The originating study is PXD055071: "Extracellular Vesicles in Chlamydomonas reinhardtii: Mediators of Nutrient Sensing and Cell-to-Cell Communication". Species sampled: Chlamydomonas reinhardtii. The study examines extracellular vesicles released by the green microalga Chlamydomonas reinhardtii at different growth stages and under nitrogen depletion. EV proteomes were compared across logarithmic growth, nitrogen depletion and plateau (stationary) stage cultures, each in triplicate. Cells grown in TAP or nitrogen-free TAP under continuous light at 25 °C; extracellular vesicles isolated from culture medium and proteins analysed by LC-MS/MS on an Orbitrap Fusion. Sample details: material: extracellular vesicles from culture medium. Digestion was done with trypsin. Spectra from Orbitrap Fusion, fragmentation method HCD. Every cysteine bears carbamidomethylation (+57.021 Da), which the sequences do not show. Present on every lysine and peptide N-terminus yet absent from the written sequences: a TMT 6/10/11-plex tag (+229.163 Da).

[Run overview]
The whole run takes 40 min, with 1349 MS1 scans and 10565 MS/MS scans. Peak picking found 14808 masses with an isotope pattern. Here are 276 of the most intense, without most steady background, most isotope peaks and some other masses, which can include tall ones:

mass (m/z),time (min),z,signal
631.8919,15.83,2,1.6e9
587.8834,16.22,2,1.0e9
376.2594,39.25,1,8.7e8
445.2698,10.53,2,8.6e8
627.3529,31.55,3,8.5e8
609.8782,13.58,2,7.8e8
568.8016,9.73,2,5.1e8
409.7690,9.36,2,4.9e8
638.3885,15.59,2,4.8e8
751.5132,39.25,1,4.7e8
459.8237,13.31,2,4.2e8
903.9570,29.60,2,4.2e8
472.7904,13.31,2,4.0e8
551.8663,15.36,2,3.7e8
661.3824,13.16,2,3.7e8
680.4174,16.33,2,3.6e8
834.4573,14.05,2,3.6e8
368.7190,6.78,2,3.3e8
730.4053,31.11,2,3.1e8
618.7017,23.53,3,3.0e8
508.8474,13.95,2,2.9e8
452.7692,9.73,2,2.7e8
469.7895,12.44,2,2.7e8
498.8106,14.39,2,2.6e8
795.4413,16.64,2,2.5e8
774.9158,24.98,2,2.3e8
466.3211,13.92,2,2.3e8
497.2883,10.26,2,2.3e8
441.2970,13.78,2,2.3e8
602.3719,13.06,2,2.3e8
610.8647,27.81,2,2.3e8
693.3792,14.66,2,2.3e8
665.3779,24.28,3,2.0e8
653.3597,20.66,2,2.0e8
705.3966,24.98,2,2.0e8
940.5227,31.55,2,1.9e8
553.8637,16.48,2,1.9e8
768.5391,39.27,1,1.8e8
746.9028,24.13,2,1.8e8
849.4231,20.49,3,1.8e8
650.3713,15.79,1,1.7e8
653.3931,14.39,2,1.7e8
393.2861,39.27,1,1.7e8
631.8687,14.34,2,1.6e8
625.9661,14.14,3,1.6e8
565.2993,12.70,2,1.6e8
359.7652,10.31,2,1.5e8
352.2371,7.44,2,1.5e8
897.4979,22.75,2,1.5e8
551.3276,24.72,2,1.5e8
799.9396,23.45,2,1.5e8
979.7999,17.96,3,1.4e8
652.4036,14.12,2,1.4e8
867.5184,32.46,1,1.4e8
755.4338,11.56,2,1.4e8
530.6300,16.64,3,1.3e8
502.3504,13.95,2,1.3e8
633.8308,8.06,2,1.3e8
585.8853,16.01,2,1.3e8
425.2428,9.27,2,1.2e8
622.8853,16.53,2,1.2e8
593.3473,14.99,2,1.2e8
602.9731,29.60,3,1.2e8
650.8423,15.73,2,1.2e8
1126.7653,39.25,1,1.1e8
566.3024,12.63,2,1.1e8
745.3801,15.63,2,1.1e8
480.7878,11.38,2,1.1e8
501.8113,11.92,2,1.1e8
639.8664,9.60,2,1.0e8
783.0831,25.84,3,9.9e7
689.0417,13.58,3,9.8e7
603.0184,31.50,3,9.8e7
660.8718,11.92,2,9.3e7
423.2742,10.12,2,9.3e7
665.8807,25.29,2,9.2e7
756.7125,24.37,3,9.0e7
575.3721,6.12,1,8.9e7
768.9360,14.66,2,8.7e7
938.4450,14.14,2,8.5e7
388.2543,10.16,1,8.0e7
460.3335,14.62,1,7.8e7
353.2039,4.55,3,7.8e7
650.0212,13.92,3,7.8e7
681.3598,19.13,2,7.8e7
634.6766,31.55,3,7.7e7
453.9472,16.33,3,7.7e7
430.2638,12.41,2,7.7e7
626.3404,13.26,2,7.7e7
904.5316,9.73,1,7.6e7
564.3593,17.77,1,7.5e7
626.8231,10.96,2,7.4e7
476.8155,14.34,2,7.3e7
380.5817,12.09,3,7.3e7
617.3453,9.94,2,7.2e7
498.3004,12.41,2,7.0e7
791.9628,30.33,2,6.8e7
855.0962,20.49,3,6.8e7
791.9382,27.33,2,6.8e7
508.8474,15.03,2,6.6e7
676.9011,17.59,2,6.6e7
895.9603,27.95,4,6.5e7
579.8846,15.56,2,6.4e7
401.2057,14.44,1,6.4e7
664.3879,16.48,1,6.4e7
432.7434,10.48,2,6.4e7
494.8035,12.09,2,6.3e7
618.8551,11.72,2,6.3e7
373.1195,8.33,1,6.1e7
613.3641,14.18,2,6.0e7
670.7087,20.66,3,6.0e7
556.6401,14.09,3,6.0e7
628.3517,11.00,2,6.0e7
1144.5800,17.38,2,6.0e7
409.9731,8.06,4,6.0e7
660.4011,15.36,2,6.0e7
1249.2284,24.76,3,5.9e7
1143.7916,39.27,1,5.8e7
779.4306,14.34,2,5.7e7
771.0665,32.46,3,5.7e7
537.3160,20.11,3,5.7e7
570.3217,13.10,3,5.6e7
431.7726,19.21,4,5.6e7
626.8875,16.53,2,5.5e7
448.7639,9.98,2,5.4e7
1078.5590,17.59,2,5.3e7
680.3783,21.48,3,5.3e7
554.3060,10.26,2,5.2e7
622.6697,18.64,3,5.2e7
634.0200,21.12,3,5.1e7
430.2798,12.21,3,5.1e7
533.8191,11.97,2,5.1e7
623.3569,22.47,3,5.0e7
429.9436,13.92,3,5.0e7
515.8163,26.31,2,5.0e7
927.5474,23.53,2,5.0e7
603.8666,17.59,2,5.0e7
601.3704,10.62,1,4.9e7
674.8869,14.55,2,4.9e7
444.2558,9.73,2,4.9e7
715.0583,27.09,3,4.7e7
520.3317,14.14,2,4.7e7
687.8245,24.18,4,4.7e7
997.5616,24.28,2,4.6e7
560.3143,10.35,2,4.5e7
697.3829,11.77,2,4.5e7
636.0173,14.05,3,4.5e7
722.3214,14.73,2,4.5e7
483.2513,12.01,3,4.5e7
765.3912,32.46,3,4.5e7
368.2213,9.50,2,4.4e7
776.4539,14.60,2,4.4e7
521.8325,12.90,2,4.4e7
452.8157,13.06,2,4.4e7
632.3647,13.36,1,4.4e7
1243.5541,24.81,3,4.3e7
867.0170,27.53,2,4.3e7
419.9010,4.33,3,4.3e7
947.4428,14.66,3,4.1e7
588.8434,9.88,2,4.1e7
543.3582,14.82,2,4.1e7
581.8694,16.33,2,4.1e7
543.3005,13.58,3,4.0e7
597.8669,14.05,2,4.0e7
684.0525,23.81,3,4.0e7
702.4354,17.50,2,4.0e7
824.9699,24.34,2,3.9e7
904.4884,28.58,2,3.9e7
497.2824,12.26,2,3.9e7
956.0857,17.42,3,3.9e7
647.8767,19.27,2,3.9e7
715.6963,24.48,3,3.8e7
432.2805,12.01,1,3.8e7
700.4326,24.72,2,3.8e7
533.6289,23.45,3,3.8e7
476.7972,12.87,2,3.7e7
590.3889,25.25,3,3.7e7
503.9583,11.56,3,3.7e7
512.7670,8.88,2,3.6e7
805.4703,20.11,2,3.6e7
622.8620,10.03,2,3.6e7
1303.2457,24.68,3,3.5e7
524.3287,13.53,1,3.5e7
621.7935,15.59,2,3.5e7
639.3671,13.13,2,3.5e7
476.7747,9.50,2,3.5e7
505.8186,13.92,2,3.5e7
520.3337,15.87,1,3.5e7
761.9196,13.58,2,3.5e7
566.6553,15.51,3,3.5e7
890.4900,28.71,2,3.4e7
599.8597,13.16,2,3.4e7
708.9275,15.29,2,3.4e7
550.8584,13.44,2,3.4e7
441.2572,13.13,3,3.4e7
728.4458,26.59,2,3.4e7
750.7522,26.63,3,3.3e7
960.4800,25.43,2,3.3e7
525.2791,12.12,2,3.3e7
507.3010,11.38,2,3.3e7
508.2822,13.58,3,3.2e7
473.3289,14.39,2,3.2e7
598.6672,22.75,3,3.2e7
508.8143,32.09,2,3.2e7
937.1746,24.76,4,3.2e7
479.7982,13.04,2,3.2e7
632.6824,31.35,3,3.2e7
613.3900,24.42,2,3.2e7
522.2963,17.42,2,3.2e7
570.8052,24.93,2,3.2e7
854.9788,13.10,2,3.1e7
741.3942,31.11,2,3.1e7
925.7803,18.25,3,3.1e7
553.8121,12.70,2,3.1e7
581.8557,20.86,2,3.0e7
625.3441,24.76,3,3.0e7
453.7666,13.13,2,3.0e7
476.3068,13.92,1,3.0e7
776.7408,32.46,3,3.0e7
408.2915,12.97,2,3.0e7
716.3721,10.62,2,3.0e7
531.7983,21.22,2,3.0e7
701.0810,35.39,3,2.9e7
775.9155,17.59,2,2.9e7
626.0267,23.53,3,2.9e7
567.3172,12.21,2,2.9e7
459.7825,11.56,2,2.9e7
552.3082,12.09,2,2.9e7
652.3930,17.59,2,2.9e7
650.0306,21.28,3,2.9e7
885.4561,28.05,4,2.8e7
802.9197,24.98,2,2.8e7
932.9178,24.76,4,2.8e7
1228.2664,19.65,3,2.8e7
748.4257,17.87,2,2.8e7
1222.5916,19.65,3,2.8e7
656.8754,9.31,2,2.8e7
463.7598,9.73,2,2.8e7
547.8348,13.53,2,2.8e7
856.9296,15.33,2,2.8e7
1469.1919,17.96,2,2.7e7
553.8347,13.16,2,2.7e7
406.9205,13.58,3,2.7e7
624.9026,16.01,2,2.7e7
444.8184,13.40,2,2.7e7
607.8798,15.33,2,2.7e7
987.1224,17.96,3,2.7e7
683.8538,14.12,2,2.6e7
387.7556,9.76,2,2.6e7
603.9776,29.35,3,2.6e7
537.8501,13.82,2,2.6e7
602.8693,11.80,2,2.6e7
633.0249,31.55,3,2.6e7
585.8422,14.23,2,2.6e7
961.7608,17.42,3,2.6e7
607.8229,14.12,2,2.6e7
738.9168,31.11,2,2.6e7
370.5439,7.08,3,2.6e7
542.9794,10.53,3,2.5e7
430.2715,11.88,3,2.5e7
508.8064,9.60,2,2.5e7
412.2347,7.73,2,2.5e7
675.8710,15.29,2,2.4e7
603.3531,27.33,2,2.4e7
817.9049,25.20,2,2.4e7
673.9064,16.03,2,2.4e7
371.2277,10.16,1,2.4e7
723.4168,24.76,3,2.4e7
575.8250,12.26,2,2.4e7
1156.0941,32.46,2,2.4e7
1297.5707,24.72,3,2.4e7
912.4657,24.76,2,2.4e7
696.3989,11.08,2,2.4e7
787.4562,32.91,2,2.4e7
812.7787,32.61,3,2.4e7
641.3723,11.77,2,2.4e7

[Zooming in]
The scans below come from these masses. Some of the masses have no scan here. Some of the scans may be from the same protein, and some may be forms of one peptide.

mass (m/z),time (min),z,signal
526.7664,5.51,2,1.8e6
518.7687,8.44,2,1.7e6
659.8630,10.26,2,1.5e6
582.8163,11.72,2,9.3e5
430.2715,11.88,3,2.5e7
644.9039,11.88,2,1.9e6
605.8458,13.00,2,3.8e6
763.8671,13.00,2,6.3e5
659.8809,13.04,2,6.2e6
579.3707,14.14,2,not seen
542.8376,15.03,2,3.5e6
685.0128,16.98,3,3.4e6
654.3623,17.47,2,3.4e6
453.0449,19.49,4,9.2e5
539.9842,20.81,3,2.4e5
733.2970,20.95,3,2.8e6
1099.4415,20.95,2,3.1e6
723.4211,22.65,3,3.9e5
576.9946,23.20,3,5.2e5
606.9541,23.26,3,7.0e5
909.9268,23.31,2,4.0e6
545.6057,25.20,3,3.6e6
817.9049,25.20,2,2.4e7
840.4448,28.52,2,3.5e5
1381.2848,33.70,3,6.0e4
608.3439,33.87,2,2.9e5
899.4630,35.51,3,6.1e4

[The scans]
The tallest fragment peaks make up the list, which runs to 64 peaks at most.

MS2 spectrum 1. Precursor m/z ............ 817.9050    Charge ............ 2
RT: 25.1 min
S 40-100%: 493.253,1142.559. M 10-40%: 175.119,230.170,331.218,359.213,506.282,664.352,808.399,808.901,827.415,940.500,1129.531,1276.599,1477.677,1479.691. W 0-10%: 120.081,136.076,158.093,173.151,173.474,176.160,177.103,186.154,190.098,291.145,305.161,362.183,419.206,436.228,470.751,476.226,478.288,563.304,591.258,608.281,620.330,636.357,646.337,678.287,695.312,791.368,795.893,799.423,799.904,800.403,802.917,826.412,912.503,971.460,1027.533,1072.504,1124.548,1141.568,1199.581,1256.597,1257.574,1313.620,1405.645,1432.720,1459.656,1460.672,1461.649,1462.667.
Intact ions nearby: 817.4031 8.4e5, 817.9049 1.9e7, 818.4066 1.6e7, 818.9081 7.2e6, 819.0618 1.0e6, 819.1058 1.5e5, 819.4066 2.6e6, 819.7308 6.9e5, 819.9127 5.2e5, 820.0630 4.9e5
Annotated peaks:
imm. F	120.081
imm. Y	136.076
y1-NH3	158.093
y1	175.119
intact tag	230.170
y2-NH3	305.161
a1	331.218
b1	359.213
y3-NH3	362.183
y4-NH3	419.206
y4	436.228
y5-NH3	476.226
a2	478.288
y5	493.253
b2	506.282
b3	563.304
y6-NH3	591.258
y6	608.281
a4	636.357
b4-H2O	646.337
b4	664.352
y7-NH3	678.287
y7	695.312
y8-NH3	791.368
a5	799.423
y8	808.399
p-H2O(2+)	808.901
b5	827.415
a6	912.503
b6	940.500
y9	971.460
b7	1027.533
y10	1072.504
b8-H2O	1124.548
y11	1129.531
b8	1142.559
b9	1199.581
b10	1256.597
y12	1276.599
b11	1313.620
Interpretation: EFGTYLSDGGGFR, 99%
Source protein: Pherophorin domain-containing protein (CHLRE_05g238687v5, A0A2K3DT09)

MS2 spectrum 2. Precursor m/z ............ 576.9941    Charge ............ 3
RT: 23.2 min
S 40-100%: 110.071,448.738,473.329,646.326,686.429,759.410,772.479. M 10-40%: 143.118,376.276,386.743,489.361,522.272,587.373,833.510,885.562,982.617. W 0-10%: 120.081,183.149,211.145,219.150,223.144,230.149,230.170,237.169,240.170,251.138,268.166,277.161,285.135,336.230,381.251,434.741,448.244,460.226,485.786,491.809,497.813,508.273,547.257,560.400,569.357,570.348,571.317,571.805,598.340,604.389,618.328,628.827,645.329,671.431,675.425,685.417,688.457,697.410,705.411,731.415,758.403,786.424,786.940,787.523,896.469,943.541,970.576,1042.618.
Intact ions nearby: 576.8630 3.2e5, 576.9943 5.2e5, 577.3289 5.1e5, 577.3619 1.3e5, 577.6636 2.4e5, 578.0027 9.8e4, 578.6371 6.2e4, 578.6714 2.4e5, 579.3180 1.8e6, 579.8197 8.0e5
Annotated peaks:
imm. H	110.071
imm. F	120.081
intact tag	230.170
y2(2+)	237.169
internal HF	285.135
y1	376.276
b6(2+)	448.738
b2	460.226
y2	473.329
y6(2+)	485.786
b7(2+)	522.272
b3	547.257
y3-NH3	570.348
p-NH3(3+)	571.317
b8(2+)	571.805
y3	587.373
a4	618.328
b9(2+)	628.827
b4	646.326
a5	731.415
b5	759.410
y5	833.510
b6	896.469
y6	970.576
Interpretation: DDSVIHFVNPK, 99%
Source protein: Nascent polypeptide-associated complex subunit beta (CHLRE_03g213537v5, A8JBX6)

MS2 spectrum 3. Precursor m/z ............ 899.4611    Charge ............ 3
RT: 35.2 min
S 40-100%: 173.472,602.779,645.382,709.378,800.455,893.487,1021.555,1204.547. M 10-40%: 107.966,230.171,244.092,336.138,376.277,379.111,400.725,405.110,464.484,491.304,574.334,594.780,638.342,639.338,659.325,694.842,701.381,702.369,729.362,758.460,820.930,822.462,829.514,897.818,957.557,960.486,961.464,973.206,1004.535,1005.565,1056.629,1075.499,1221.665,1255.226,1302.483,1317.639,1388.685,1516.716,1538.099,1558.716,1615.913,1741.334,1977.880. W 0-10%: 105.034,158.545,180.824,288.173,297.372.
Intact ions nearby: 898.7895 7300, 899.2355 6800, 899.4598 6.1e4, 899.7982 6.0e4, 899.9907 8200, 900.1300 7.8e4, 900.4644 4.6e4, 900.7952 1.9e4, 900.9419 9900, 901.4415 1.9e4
Annotated peaks:
intact tag	230.171
y1	376.277
internal CN(+0.98)E	405.110
y2	491.304
y3	638.342
y4-CH4SO	645.382
b4	701.381
y4	709.378
y5-CH4SO	758.460
b5	800.455
y5	822.462
y6	893.487
y7-CH4SO	957.557
b6	960.486
y7-NH3	1004.535
y7	1021.555
y8-CH4SO	1056.629
b7	1075.499
b8	1204.547
y9	1221.665
b9	1317.639
b10	1388.685
b12-H2O	1558.716
Interpretation: TNQQVCN(+0.98)ELASTVQALAM(+15.99)DK, 99%
Source protein: Pherophorin domain-containing protein (CHLRE_05g238687v5, A0A2K3DT09)

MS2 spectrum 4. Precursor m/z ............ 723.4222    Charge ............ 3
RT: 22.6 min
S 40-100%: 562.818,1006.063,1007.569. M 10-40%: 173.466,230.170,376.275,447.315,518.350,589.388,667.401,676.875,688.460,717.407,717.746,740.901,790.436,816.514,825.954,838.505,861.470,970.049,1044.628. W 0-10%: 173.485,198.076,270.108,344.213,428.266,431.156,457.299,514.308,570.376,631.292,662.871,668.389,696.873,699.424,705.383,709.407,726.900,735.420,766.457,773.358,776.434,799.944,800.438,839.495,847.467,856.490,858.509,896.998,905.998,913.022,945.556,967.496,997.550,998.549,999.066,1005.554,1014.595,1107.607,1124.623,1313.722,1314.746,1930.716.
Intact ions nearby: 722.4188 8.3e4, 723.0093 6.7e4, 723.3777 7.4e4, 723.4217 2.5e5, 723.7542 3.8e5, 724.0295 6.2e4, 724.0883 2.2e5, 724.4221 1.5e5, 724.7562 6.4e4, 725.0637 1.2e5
Annotated peaks:
intact tag	230.170
internal PGD	270.108
b1	344.213
y1	376.275
b5(2+)	428.266
y2	447.315
b2	457.299
y9-NH3(2+)	514.308
y3	518.350
b8(2+)	562.818
b3	570.376
y4	589.388
b10(2+)	676.875
y5	688.460
b11-NH3(2+)	696.873
b4	699.424
b11(2+)	705.383
p-H2O(3+)	717.407
p-NH3(3+)	717.746
y13-NH3(2+)	726.900
y13(2+)	735.420
b12(2+)	740.901
b13(2+)	790.436
y14(2+)	799.944
y14(2+) 13C	800.438
y7	816.514
b14(2+)	825.954
b5-NH3	838.505
y15-H2O(2+)	847.467
y15(2+)	856.490
b15(2+)	861.470
b16(2+)	896.998
y16(2+)	913.022
y8	945.556
y9	1044.628
b8-NH3	1107.607
b8	1124.623
y12	1313.722
Interpretation: NLIERPGDVEGAVAAAK, 99%
Source protein: ADP-ribosylglycohydrolase (CHLRE_16g674700v5, A0A2K3CVH3)

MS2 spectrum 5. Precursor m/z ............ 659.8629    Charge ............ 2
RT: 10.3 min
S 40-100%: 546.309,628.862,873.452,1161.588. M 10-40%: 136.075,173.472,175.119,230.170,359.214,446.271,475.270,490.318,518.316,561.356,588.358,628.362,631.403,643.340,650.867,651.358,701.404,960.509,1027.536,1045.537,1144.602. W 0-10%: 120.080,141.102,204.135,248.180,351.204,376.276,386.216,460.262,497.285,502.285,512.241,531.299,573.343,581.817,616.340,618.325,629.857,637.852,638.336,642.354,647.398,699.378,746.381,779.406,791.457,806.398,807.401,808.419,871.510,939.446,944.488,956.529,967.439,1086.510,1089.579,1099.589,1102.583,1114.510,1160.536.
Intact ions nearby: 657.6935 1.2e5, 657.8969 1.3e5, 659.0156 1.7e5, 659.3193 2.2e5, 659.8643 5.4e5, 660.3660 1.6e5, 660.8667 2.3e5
Annotated peaks:
y1	175.119
intact tag	230.170
b1	359.214
y4	446.271
b2	460.262
b3	573.343
y6	618.325
p-H2O(2+)	650.867
p-NH3(2+)	651.358
b4	701.404
y7	746.381
b6	873.452
b7	944.488
y9	960.509
b8-H2O	1027.536
b8	1045.537
b9	1144.602
Interpretation: ETLQGDATVR, 95%
Source protein: Dynamin N-terminal domain-containing protein (CHLRE_12g557250v5, A8JGY8)

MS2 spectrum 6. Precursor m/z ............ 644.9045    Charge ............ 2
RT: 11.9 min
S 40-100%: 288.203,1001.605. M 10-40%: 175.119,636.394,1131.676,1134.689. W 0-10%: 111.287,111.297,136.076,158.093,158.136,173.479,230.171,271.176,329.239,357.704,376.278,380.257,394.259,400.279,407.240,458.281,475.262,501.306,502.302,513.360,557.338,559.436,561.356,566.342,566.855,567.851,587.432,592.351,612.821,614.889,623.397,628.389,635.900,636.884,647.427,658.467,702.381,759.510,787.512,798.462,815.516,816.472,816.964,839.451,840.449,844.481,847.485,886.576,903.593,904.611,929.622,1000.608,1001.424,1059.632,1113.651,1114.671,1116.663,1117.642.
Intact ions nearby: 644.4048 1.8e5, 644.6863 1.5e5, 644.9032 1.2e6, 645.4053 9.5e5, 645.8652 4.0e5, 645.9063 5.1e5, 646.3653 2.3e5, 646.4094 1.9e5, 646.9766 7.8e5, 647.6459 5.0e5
Annotated peaks:
y1-NH3	158.093
y1	175.119
intact tag	230.171
y2-NH3	271.176
y2	288.203
b5(2+)	501.306
y4	502.302
a1	559.436
b1	587.432
p-H2O(2+)	635.900
p-NH3(2+)	636.394
b2	658.467
y6	702.381
a3	759.510
b3	787.512
b4	886.576
b5	1001.605
Interpretation: KAEVDLR, 95%
Source protein: Small ribosomal subunit protein uS13 (RPS18, P49202)

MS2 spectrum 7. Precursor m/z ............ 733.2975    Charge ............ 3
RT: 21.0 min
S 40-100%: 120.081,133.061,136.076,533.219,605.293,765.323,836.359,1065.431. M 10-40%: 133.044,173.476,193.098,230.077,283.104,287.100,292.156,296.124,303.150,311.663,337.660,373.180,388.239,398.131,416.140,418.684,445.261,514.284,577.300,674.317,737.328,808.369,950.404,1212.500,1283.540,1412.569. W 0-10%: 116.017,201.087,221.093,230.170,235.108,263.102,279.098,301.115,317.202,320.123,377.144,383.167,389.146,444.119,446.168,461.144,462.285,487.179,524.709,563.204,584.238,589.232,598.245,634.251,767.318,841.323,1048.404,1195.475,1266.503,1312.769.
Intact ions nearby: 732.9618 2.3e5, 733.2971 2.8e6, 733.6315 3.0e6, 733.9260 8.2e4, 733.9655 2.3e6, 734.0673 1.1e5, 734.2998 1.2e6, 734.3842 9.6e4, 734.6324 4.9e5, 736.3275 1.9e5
Annotated peaks:
imm. F	120.081
imm. C(cam)	133.044
y1	133.061
imm. Y	136.076
internal GY-CO	193.098
internal AE	201.087
internal GY	221.093
internal ND	230.077
intact tag	230.170
internal DF-CO	235.108
internal DF	263.102
y2-NH3	279.098
internal GND	287.100
y2	296.124
internal AND	301.115
b1	317.202
internal DFG	320.123
internal NDF	377.144
b2	388.239
internal EGND	416.140
b3	445.261
internal CAND	461.144
a4	577.300
b4	605.293
a5	737.328
b5	765.323
a6	808.369
b6	836.359
b7	950.404
b8-NH3	1048.404
b8	1065.431
b9-NH3	1195.475
b9	1212.500
b10-NH3	1266.503
b10	1283.540
b11	1412.569
Interpretation: SAGCCANDFAEGNDFGYN, 99%
Source protein: Pherophorin domain-containing protein (CHLRE_05g238687v5, A0A2K3DT09)

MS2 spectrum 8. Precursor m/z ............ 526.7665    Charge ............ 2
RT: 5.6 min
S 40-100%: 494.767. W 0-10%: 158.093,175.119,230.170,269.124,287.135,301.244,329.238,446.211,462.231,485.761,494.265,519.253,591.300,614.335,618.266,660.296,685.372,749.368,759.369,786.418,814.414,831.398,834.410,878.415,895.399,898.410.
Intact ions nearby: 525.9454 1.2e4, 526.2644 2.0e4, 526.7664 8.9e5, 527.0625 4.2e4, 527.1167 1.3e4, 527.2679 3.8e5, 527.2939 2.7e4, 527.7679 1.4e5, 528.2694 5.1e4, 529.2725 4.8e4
Annotated peaks:
y1-NH3	158.093
y1	175.119
intact tag	230.170
y2-NH3	287.135
a1	301.244
b1	329.238
y4	462.231
p-CH4SO(2+)	494.767
b3	591.300
b4-CH4SO	614.335
y6-CH4SO	660.296
b5-CH4SO	685.372
b5	749.368
b6-CH4SO	814.414
b6	878.415
Interpretation: VM(+15.99)DSAER, 98%
Source protein: Uncharacterized protein (CHLRE_12g535851v5, A0A2K3D552)

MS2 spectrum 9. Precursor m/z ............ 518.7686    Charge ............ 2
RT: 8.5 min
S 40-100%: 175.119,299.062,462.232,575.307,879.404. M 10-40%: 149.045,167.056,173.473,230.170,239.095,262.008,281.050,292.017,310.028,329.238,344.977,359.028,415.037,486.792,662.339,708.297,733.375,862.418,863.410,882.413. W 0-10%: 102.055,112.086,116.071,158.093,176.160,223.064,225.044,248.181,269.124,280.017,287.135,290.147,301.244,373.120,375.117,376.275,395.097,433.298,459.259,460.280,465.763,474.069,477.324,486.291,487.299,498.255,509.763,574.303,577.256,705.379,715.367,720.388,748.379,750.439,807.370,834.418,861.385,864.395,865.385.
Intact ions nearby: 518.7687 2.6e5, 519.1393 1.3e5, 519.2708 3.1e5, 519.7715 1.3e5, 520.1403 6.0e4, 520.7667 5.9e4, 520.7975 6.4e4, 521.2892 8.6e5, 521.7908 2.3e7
Relative to scan 8, the neutral mass is about 16.00 Da lighter. The peaks in common include scan 8's b1, y1 and y4. Shifted by that mass: scan 8's b3 to 575.307, b5 to 733.375, b6 to 862.418.
Annotated peaks:
imm. E	102.055
imm. R-NH3	112.086
y1-NH3	158.093
y1	175.119
intact tag	230.170
y2-NH3	287.135
a1	301.244
b1	329.238
b2	460.280
y4	462.232
p-H2O(2+)	509.763
b3	575.307
y5	577.256
b4	662.339
a5	705.379
y6	708.297
b5-H2O	715.367
b5	733.375
a6	834.418
b6	862.418
Interpretation: VMDSAER, 99%
Source protein: Uncharacterized protein (CHLRE_12g535851v5, A0A2K3D552)

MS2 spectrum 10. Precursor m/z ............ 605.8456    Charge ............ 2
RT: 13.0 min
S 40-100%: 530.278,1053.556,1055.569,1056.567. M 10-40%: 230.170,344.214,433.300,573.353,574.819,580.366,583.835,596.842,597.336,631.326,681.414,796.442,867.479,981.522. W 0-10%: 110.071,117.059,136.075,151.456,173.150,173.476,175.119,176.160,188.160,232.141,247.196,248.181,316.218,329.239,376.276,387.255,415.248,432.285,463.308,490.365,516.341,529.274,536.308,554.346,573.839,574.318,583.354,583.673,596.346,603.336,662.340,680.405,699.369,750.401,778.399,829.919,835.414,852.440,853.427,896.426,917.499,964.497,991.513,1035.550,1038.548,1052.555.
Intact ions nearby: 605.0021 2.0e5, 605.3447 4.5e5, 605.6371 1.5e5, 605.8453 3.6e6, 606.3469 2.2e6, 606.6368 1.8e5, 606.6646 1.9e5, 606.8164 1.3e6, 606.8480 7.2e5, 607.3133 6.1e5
Annotated peaks:
intact tag	230.170
a1	316.218
b1	344.214
y1	376.276
a2	387.255
b2	415.248
y2	433.300
b3	530.278
y3	580.366
p-H2O(2+)	596.842
p-NH3(2+)	597.336
b4	631.326
y4	681.414
a5	750.401
b5	778.399
y5	796.442
b6	835.414
y6	867.479
Interpretation: NADTFGK, 90%
Source protein: C2 domain-containing protein (CHLRE_03g170200v5, A0A2K3DX09)

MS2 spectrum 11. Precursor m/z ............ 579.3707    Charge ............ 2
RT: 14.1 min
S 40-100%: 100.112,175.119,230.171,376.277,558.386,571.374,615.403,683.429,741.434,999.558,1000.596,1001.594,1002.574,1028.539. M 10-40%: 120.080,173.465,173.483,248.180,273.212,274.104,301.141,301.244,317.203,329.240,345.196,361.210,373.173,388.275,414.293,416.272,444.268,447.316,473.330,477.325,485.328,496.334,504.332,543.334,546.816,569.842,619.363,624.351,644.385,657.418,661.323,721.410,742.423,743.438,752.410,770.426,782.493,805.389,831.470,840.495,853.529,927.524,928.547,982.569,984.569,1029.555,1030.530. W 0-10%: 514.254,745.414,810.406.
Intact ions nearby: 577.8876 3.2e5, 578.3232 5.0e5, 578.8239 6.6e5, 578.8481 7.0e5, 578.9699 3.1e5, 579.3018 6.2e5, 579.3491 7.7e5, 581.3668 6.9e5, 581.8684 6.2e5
Annotated peaks:
intact tag	230.171
a1	317.203
b1	345.196
y1	376.277
a2	416.272
b2	444.268
y2	447.316
b3	543.334
y4	615.403
Interpretation: DVVPAAK, 90%
Source protein: Importin N-terminal domain-containing protein (CHLRE_13g562450v5, A0A2K3CZ13)

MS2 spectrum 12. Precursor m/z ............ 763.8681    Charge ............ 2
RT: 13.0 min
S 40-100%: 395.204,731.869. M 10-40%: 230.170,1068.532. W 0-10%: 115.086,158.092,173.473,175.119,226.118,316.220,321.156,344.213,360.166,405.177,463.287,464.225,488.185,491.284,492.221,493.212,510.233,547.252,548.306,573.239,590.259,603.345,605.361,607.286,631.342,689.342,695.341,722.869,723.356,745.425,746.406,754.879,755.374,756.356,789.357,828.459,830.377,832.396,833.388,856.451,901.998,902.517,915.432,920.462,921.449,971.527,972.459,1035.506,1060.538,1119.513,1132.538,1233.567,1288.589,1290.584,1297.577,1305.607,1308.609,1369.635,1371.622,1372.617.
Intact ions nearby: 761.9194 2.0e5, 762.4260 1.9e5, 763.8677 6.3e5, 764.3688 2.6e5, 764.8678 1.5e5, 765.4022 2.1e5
Annotated peaks:
y1-NH3	158.092
y1	175.119
intact tag	230.170
a1	316.220
y2-NH3	321.156
b1	344.213
y3	395.204
a2	463.287
b2	491.284
y4-H2O	492.221
y4-NH3	493.212
y4	510.233
b3	548.306
y5-NH3	590.259
y5	607.286
b4-CH4SO	631.342
b4	695.341
p-CH4SO(2+)	731.869
y7	832.396
b6-CH4SO	856.451
y8-CH4SO	915.432
b6	920.462
y9-CH4SO	972.459
b8-CH4SO	1068.532
b8	1132.538
Interpretation: NFGM(+15.99)PQPN(+0.98)GYR, 99%
Source protein: acetyl-CoA carboxytransferase (CHLRE_12g519100v5, A8J646)

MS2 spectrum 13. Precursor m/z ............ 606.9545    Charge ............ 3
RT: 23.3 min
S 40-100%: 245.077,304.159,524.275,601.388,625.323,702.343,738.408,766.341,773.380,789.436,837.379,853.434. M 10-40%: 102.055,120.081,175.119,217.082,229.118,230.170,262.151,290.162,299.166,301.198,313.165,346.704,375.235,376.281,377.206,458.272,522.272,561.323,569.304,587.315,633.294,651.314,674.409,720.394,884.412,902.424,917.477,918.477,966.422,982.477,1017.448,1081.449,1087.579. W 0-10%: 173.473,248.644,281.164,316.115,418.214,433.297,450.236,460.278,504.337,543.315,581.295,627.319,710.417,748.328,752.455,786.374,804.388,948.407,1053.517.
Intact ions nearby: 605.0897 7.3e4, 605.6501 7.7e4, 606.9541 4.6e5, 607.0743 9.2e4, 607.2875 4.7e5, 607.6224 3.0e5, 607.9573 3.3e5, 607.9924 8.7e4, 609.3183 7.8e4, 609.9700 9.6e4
Annotated peaks:
imm. E	102.055
imm. F	120.081
y1	175.119
internal DE-CO	217.082
internal LD	229.118
intact tag	230.170
internal DE	245.077
y2	262.151
internal DEA	316.115
y3	375.235
b1	377.206
y4-CH4SO	458.272
b2-CH4SO	460.278
y4	522.272
b2	524.275
b3-CH4SO	561.323
y5-CH4SO	587.315
b3	625.323
y5	651.314
b4-CH4SO	674.409
y6-CH4SO	702.343
a4	710.417
b4-H2O	720.394
b4	738.408
y6-H2O	748.328
y6	766.341
y7-CH4SO	773.380
b5-CH4SO	789.436
y7	837.379
b5	853.434
y8-CH4SO	902.424
b6-CH4SO	918.477
y8-H2O	948.407
y8	966.422
b6	982.477
y9-CH4SO	1017.448
b7	1053.517
y9	1081.449
Interpretation: M(+15.99)FTLDEADEM(+15.99)LSR, 99%
Source protein: RNA helicase (CHLRE_06g298650v5, A0A2K3DQS2)

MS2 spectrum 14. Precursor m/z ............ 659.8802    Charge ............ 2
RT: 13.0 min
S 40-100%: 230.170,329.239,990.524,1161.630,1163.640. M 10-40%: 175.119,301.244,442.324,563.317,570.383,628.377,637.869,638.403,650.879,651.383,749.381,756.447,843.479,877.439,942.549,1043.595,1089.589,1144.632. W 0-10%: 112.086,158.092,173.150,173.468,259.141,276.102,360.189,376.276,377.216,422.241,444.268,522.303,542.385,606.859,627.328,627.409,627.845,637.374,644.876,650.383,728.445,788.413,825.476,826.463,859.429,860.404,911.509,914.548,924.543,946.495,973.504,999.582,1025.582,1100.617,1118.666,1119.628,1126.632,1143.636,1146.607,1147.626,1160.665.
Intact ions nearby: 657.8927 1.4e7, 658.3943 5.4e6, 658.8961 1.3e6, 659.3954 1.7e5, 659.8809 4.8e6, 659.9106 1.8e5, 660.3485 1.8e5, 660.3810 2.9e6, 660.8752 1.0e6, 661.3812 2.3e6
Annotated peaks:
imm. R-NH3	112.086
y1-NH3	158.092
y1	175.119
intact tag	230.170
y2-NH3	259.141
a1	301.244
b1	329.239
y3-NH3	360.189
y3	377.216
b2	442.324
a3	542.385
y5	563.317
b3	570.383
b4	627.409
p-H2O(2+)	650.879
p-H2O(2+) 13C	651.383
y7	749.381
b5	756.447
b6-H2O	825.476
b6	843.479
y8-H2O	859.429
y8	877.439
a7	914.548
b7-H2O	924.543
b7	942.549
y9-NH3	973.504
y9	990.524
b8-H2O	1025.582
b8	1043.595
b9-H2O	1126.632
Interpretation: VLQGESVTTR, 99%
Source protein: Protein kinase domain-containing protein (CHLRE_17g739250v5, A0A2K3CRL8)

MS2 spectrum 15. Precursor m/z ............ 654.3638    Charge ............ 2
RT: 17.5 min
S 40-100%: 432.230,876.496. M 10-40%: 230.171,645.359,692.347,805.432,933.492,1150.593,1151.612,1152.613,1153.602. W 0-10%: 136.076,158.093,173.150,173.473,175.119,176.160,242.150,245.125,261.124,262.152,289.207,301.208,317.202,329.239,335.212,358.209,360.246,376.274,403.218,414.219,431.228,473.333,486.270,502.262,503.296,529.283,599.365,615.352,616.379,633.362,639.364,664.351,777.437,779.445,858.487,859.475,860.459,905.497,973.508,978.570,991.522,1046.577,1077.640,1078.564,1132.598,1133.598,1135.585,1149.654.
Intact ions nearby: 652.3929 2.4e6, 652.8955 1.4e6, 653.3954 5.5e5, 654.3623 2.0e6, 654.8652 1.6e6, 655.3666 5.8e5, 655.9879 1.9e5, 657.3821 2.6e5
Annotated peaks:
imm. Y	136.076
y1-NH3	158.093
y1	175.119
intact tag	230.171
internal LQ	242.150
y2-NH3	245.125
internal PY	261.124
y2	262.152
a1	289.207
b1	317.202
y3-NH3	358.209
b2-H2O	414.219
b2	432.230
y4-NH3	486.270
y4	503.296
b3	529.283
internal PYLQI	615.352
y5	616.379
p-H2O(2+)	645.359
a4	664.351
b4	692.347
a5	777.437
y6	779.445
b5	805.432
y7-H2O	858.487
y7-NH3	859.475
y7	876.496
a6	905.497
b6	933.492
y8-H2O	973.508
y8	991.522
b7	1046.577
b8	1133.598
Interpretation: SDPYLQISR, 99%
Source protein: C2 domain-containing protein (CHLRE_03g170200v5, A0A2K3DX09)

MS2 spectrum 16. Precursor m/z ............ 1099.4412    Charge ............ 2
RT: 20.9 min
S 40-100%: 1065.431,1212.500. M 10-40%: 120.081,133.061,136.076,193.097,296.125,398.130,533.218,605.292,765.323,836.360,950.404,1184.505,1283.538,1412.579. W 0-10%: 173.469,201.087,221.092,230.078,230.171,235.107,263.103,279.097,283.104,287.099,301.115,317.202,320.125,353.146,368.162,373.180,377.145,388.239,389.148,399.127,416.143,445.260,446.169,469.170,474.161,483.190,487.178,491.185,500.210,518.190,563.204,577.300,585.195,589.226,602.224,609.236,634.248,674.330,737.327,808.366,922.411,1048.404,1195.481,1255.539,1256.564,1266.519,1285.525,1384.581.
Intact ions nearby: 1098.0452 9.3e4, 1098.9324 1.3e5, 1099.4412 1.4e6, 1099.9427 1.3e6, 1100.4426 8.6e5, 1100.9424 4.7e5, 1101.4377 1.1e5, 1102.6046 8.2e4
The same neutral mass as scan 7, in a different charge state and at about the same time. Recurring here: scan 7's b6, b7, b8, b9, b10, b11, y1 and y2.
Annotated peaks:
imm. F	120.081
y1	133.061
imm. Y	136.076
internal GY-CO	193.097
internal AE	201.087
internal GY	221.092
internal ND	230.078
intact tag	230.171
internal DF-CO	235.107
internal DF	263.103
y2-NH3	279.097
internal GND	287.099
y2	296.125
internal AND	301.115
b1	317.202
internal DFG	320.125
y3	353.146
internal FGY	368.162
internal NDF	377.145
b2	388.239
internal EGND	416.143
b3	445.260
y4-NH3	483.190
y4	500.210
a4	577.300
b4	605.292
a5	737.327
b5	765.323
a6	808.366
b6	836.360
a7	922.411
b7	950.404
b8-NH3	1048.404
b8	1065.431
a9	1184.505
b9-NH3	1195.481
b9	1212.500
a10	1255.539
b10-NH3	1266.519
b10	1283.538
a11	1384.581
b11	1412.579
Interpretation: SAGCCANDFAEGNDFGYN, 99%
Source protein: Pherophorin domain-containing protein (CHLRE_05g238687v5, A0A2K3DT09)

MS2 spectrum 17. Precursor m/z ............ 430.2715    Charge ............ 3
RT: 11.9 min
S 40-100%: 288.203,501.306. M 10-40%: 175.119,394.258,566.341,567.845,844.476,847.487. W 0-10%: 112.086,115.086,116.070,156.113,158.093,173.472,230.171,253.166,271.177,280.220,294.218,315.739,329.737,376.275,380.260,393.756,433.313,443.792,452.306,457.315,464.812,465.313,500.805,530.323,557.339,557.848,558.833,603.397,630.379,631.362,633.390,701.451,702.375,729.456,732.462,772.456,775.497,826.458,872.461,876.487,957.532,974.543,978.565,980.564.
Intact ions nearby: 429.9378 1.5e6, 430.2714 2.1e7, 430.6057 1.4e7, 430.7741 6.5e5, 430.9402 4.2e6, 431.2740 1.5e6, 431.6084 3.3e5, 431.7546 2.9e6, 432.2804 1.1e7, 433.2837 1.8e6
The same neutral mass as scan 6, in a different charge state and at about the same time. The peaks in common include scan 6's b5(2+), y1, y2 and y6.
Annotated peaks:
imm. R-NH3	112.086
y1-NH3	158.093
y1	175.119
intact tag	230.171
y2-NH3	271.177
y2	288.203
b1(2+)	294.218
b2(2+)	329.737
b3(2+)	394.258
b4(2+)	443.792
b5(2+)	501.306
b6(2+)	557.848
y6	702.375
Interpretation: KAEVDLR, 98%
Source protein: Small ribosomal subunit protein uS13 (RPS18, P49202)

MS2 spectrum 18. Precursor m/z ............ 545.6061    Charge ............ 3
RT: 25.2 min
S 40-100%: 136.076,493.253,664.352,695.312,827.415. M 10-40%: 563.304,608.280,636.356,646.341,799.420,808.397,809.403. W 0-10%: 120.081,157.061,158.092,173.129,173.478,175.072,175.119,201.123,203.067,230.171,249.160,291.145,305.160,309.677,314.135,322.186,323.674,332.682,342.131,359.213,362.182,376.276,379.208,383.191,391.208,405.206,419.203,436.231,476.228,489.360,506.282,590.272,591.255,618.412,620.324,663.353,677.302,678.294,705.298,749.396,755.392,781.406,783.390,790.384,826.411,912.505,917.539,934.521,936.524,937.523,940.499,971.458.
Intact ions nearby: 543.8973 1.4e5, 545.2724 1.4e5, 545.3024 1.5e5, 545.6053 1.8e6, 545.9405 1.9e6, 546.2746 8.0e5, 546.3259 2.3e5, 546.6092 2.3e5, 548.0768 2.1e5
Same neutral mass as scan 1, at another charge and at about the same time. The peaks in common include scan 1's b6, y1, y4, y5, y6, y7, y8 and y9.
Annotated peaks:
imm. F	120.081
imm. Y	136.076
y1-NH3	158.092
internal LS-CO	173.129
internal SD-CO	175.072
y1	175.119
internal LS	201.123
internal SD	203.067
intact tag	230.171
y2-NH3	305.160
y2	322.186
b1	359.213
y3-NH3	362.182
y3	379.208
y4-NH3	419.203
y4	436.231
y5-NH3	476.228
y5	493.253
b2	506.282
b3	563.304
y6-H2O	590.272
y6-NH3	591.255
y6	608.280
a4	636.356
b4-H2O	646.341
b4	664.352
y7-H2O	677.302
y7	695.312
y8-H2O	790.384
a5	799.420
y8	808.397
b5-H2O	809.403
b5	827.415
a6	912.505
b6	940.499
y9	971.458
Interpretation: EFGTYLSDGGGFR, 99%
Source protein: Pherophorin domain-containing protein (CHLRE_05g238687v5, A0A2K3DT09)

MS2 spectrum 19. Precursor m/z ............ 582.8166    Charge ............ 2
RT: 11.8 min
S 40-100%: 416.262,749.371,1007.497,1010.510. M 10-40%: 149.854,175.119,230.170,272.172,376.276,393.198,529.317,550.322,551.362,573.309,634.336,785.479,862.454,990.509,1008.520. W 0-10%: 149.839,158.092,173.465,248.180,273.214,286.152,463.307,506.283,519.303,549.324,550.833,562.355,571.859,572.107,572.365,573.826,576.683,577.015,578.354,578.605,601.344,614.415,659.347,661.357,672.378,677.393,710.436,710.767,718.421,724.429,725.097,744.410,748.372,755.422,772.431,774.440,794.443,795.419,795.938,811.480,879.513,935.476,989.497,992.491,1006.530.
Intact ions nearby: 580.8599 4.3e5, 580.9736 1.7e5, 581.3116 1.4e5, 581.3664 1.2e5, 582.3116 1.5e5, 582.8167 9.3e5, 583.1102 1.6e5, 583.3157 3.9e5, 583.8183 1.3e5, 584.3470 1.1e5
Annotated peaks:
y1-NH3	158.092
y1	175.119
intact tag	230.170
y2-NH3	286.152
b1	393.198
y3	416.262
b2	506.283
b3	634.336
y5	659.347
b4	749.371
y6	772.431
b5	862.454
b6	990.509
Interpretation: M(+31.99)LQDIQR, 90%
Source protein: RNA helicase (CHLRE_06g298650v5, A0A2K3DQS2)

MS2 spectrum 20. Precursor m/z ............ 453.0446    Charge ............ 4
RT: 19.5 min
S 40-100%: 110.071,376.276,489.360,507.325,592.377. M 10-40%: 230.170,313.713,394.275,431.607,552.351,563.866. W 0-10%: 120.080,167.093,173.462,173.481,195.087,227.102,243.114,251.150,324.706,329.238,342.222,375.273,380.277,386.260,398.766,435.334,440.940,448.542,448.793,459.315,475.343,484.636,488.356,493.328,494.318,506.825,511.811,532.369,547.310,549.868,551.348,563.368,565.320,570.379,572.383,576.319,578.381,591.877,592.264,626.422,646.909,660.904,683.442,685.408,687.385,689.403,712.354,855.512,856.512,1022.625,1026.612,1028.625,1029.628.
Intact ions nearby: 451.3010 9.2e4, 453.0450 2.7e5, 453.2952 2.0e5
Annotated peaks:
imm. H	110.071
internal GH-CO	167.093
internal GH	195.087
internal PE	227.102
intact tag	230.170
internal HL	251.150
y3(2+)	313.713
b1	329.238
y4(2+)	342.222
y1	376.276
b3(2+)	394.275
y5(2+)	398.766
b8(3+)	440.940
p-H2O(4+)	448.542
p-NH3(4+)	448.793
internal TK	459.315
y2	489.360
y9(3+)	494.318
b5(2+)	507.325
y7(2+)	511.811
b6(2+)	563.866
b7(2+)	592.377
y3	626.422
b8(2+)	660.904
y4	683.442
internal TKPE	685.408
y7	1022.625
Interpretation: VTKPELGHLK, 99%
Source protein: Large ribosomal subunit protein uL3c (CHLRE_48g761197v5, A8JE35)

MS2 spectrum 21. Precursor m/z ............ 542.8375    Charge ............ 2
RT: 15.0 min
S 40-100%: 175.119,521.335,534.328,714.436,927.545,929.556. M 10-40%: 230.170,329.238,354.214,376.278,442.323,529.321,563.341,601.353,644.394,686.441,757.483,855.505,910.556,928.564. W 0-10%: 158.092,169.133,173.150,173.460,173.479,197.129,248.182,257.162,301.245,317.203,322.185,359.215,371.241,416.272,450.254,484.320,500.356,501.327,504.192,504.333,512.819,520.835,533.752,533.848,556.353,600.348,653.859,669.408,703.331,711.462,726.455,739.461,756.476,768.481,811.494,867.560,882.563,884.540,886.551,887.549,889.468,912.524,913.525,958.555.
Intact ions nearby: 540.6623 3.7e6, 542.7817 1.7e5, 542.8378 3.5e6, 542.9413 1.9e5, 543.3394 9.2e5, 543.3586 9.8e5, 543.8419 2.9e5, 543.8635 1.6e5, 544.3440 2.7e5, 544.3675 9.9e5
Annotated peaks:
y1-NH3	158.092
y1	175.119
intact tag	230.170
y2-NH3	257.162
b1	317.203
y3-NH3	354.214
y3	371.241
b2	416.272
y4	484.320
p-NH3(2+)	534.328
b4	601.353
y6	669.408
a5	686.441
b5	714.436
y7	768.481
b6	811.494
a7	882.563
b7	910.556
Interpretation: SVQGLPVR, 75%
Source protein: Protein kinase domain-containing protein (CHLRE_17g739250v5, A0A2K3CRL8), if the peptide is right

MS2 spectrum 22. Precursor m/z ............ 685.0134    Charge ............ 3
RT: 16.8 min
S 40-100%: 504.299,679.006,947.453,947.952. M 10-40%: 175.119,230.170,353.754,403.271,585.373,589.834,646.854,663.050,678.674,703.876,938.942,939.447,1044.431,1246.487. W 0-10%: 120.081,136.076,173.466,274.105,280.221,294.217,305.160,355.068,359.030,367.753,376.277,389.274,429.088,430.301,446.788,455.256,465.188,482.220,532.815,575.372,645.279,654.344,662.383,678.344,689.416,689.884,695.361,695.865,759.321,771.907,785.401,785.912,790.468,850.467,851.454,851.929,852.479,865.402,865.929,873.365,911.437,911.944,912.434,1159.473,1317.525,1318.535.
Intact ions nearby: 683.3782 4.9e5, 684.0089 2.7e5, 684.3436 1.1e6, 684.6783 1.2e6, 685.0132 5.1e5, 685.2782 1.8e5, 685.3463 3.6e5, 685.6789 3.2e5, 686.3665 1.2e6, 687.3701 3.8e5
Annotated peaks:
imm. F	120.081
imm. Y	136.076
y1	175.119
intact tag	230.170
internal ASN(+0.98)	274.105
b1(2+)	294.217
y2-NH3	305.160
b2(2+)	367.753
b3(2+)	403.271
b4(2+)	446.788
y3-NH3	465.188
y3	482.220
b5(2+)	504.299
b6(2+)	532.815
b7(2+)	589.834
y4	645.279
b8(2+)	646.854
p-H2O(3+)	678.344
p-NH3(3+)	678.674
p-NH3(3+) 13C	679.006
b9-NH3(2+)	695.361
b9-NH3(2+) 13C	695.865
b9(2+)	703.876
y5	759.321
b10(2+)	785.401
y6	873.365
b12(2+)	938.942
b12(2+) 13C	939.447
y8	1044.431
y9	1159.473
y10	1246.487
y11	1317.525
y11 13C	1318.535
Interpretation: KFASN(+0.98)GNNNYCFR isolated at M+2, 90%
Source protein: Pherophorin domain-containing protein (CHLRE_05g238687v5, A0A2K3DT09)

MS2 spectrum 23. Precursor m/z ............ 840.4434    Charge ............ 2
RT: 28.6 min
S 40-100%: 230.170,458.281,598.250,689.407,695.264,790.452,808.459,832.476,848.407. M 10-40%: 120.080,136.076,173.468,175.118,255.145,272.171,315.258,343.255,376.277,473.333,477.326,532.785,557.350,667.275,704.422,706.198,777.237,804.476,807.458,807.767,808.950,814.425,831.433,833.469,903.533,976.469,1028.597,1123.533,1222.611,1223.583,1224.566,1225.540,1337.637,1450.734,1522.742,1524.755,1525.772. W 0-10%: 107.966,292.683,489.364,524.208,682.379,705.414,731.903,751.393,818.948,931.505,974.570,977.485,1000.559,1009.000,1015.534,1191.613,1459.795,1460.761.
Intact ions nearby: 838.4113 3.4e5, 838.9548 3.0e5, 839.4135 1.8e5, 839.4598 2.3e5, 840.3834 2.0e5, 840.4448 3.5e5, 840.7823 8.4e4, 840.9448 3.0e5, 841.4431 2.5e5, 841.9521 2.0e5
Annotated peaks:
imm. F	120.080
imm. Y	136.076
y1	175.118
intact tag	230.170
y2-NH3	255.145
y2	272.171
a1	315.258
b1	343.255
b2	458.281
b3	557.350
b4	704.422
p-H2O(2+)	831.433
b5	832.476
y7	848.407
y8	976.469
b7	1028.597
y9	1123.533
y10	1222.611
y11	1337.637
Interpretation: LDVFQPVYGCPR, 99%
Source protein: Uncharacterized protein (CHLRE_17g742000v5, A0A2K3CRU7)

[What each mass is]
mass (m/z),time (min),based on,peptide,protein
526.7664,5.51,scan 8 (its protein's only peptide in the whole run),VM(+15.99)DSAER,Uncharacterized protein (A0A2K3D552) (rests on one peptide)
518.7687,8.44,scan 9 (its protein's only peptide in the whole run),VMDSAER,Uncharacterized protein (A0A2K3D552) (rests on one peptide)
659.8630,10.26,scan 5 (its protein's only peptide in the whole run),ETLQGDATVR,Dynamin N-terminal domain-containing protein (A8JGY8) (rests on one peptide)
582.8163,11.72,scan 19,M(+31.99)LQDIQR,RNA helicase (A0A2K3DQS2)
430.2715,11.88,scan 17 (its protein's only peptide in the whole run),KAEVDLR,RPS18 (rests on one peptide)
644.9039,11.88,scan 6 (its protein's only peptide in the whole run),KAEVDLR,RPS18 (rests on one peptide)
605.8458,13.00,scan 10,NADTFGK,C2 domain-containing protein (A0A2K3DX09)
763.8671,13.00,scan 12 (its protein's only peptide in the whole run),NFGM(+15.99)PQPN(+0.98)GYR,acetyl-CoA carboxytransferase (A8J646) (rests on one peptide)
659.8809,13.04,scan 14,VLQGESVTTR,Protein kinase domain-containing protein (A0A2K3CRL8)
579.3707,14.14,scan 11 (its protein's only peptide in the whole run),DVVPAAK,Importin N-terminal domain-containing protein (A0A2K3CZ13) (rests on one peptide)
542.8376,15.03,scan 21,SVQGLPVR (uncertain),"Protein kinase domain-containing protein (A0A2K3CRL8), if the peptide is right"
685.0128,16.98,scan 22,KFASN(+0.98)GNNNYCFR isolated at M+2,Pherophorin domain-containing protein (A0A2K3DT09)
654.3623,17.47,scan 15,SDPYLQISR,C2 domain-containing protein (A0A2K3DX09)
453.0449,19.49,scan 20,VTKPELGHLK,Large ribosomal subunit protein uL3c (A8JE35)
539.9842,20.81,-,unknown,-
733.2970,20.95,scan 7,SAGCCANDFAEGNDFGYN,Pherophorin domain-containing protein (A0A2K3DT09)
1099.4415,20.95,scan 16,SAGCCANDFAEGNDFGYN,Pherophorin domain-containing protein (A0A2K3DT09)
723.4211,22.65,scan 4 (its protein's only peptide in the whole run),NLIERPGDVEGAVAAAK,ADP-ribosylglycohydrolase (A0A2K3CVH3) (rests on one peptide)
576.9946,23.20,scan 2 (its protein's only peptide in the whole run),DDSVIHFVNPK,Nascent polypeptide-associated complex subunit beta (A8JBX6) (rests on one peptide)
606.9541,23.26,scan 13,M(+15.99)FTLDEADEM(+15.99)LSR,RNA helicase (A0A2K3DQS2)
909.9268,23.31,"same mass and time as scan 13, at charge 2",M(+15.99)FTLDEADEM(+15.99)LSR,RNA helicase (A0A2K3DQS2)
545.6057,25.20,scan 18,EFGTYLSDGGGFR,Pherophorin domain-containing protein (A0A2K3DT09)
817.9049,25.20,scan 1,EFGTYLSDGGGFR,Pherophorin domain-containing protein (A0A2K3DT09)
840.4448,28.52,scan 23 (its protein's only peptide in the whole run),LDVFQPVYGCPR,Uncharacterized protein (A0A2K3CRU7) (rests on one peptide)
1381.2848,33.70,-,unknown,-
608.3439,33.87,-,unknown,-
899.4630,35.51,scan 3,TNQQVCN(+0.98)ELASTVQALAM(+15.99)DK,Pherophorin domain-containing protein (A0A2K3DT09)

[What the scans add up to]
- Scans 1, 3, 7, 16, 18 and 22: 4 peptides of Pherophorin domain-containing protein (CHLRE_05g238687v5, A0A2K3DT09). These scans cover residues 472-491, 531-543, 620-632 and 748-765 of its 768 residues.
- Scans 10 and 15: 2 peptides of C2 domain-containing protein (CHLRE_03g170200v5, A0A2K3DX09). These scans cover residues 202-217 of its 711 residues.
- Scans 13 and 19: 2 peptides of RNA helicase (CHLRE_06g298650v5, A0A2K3DQS2). These scans cover residues 236-248 and 441-447 of its 464 residues.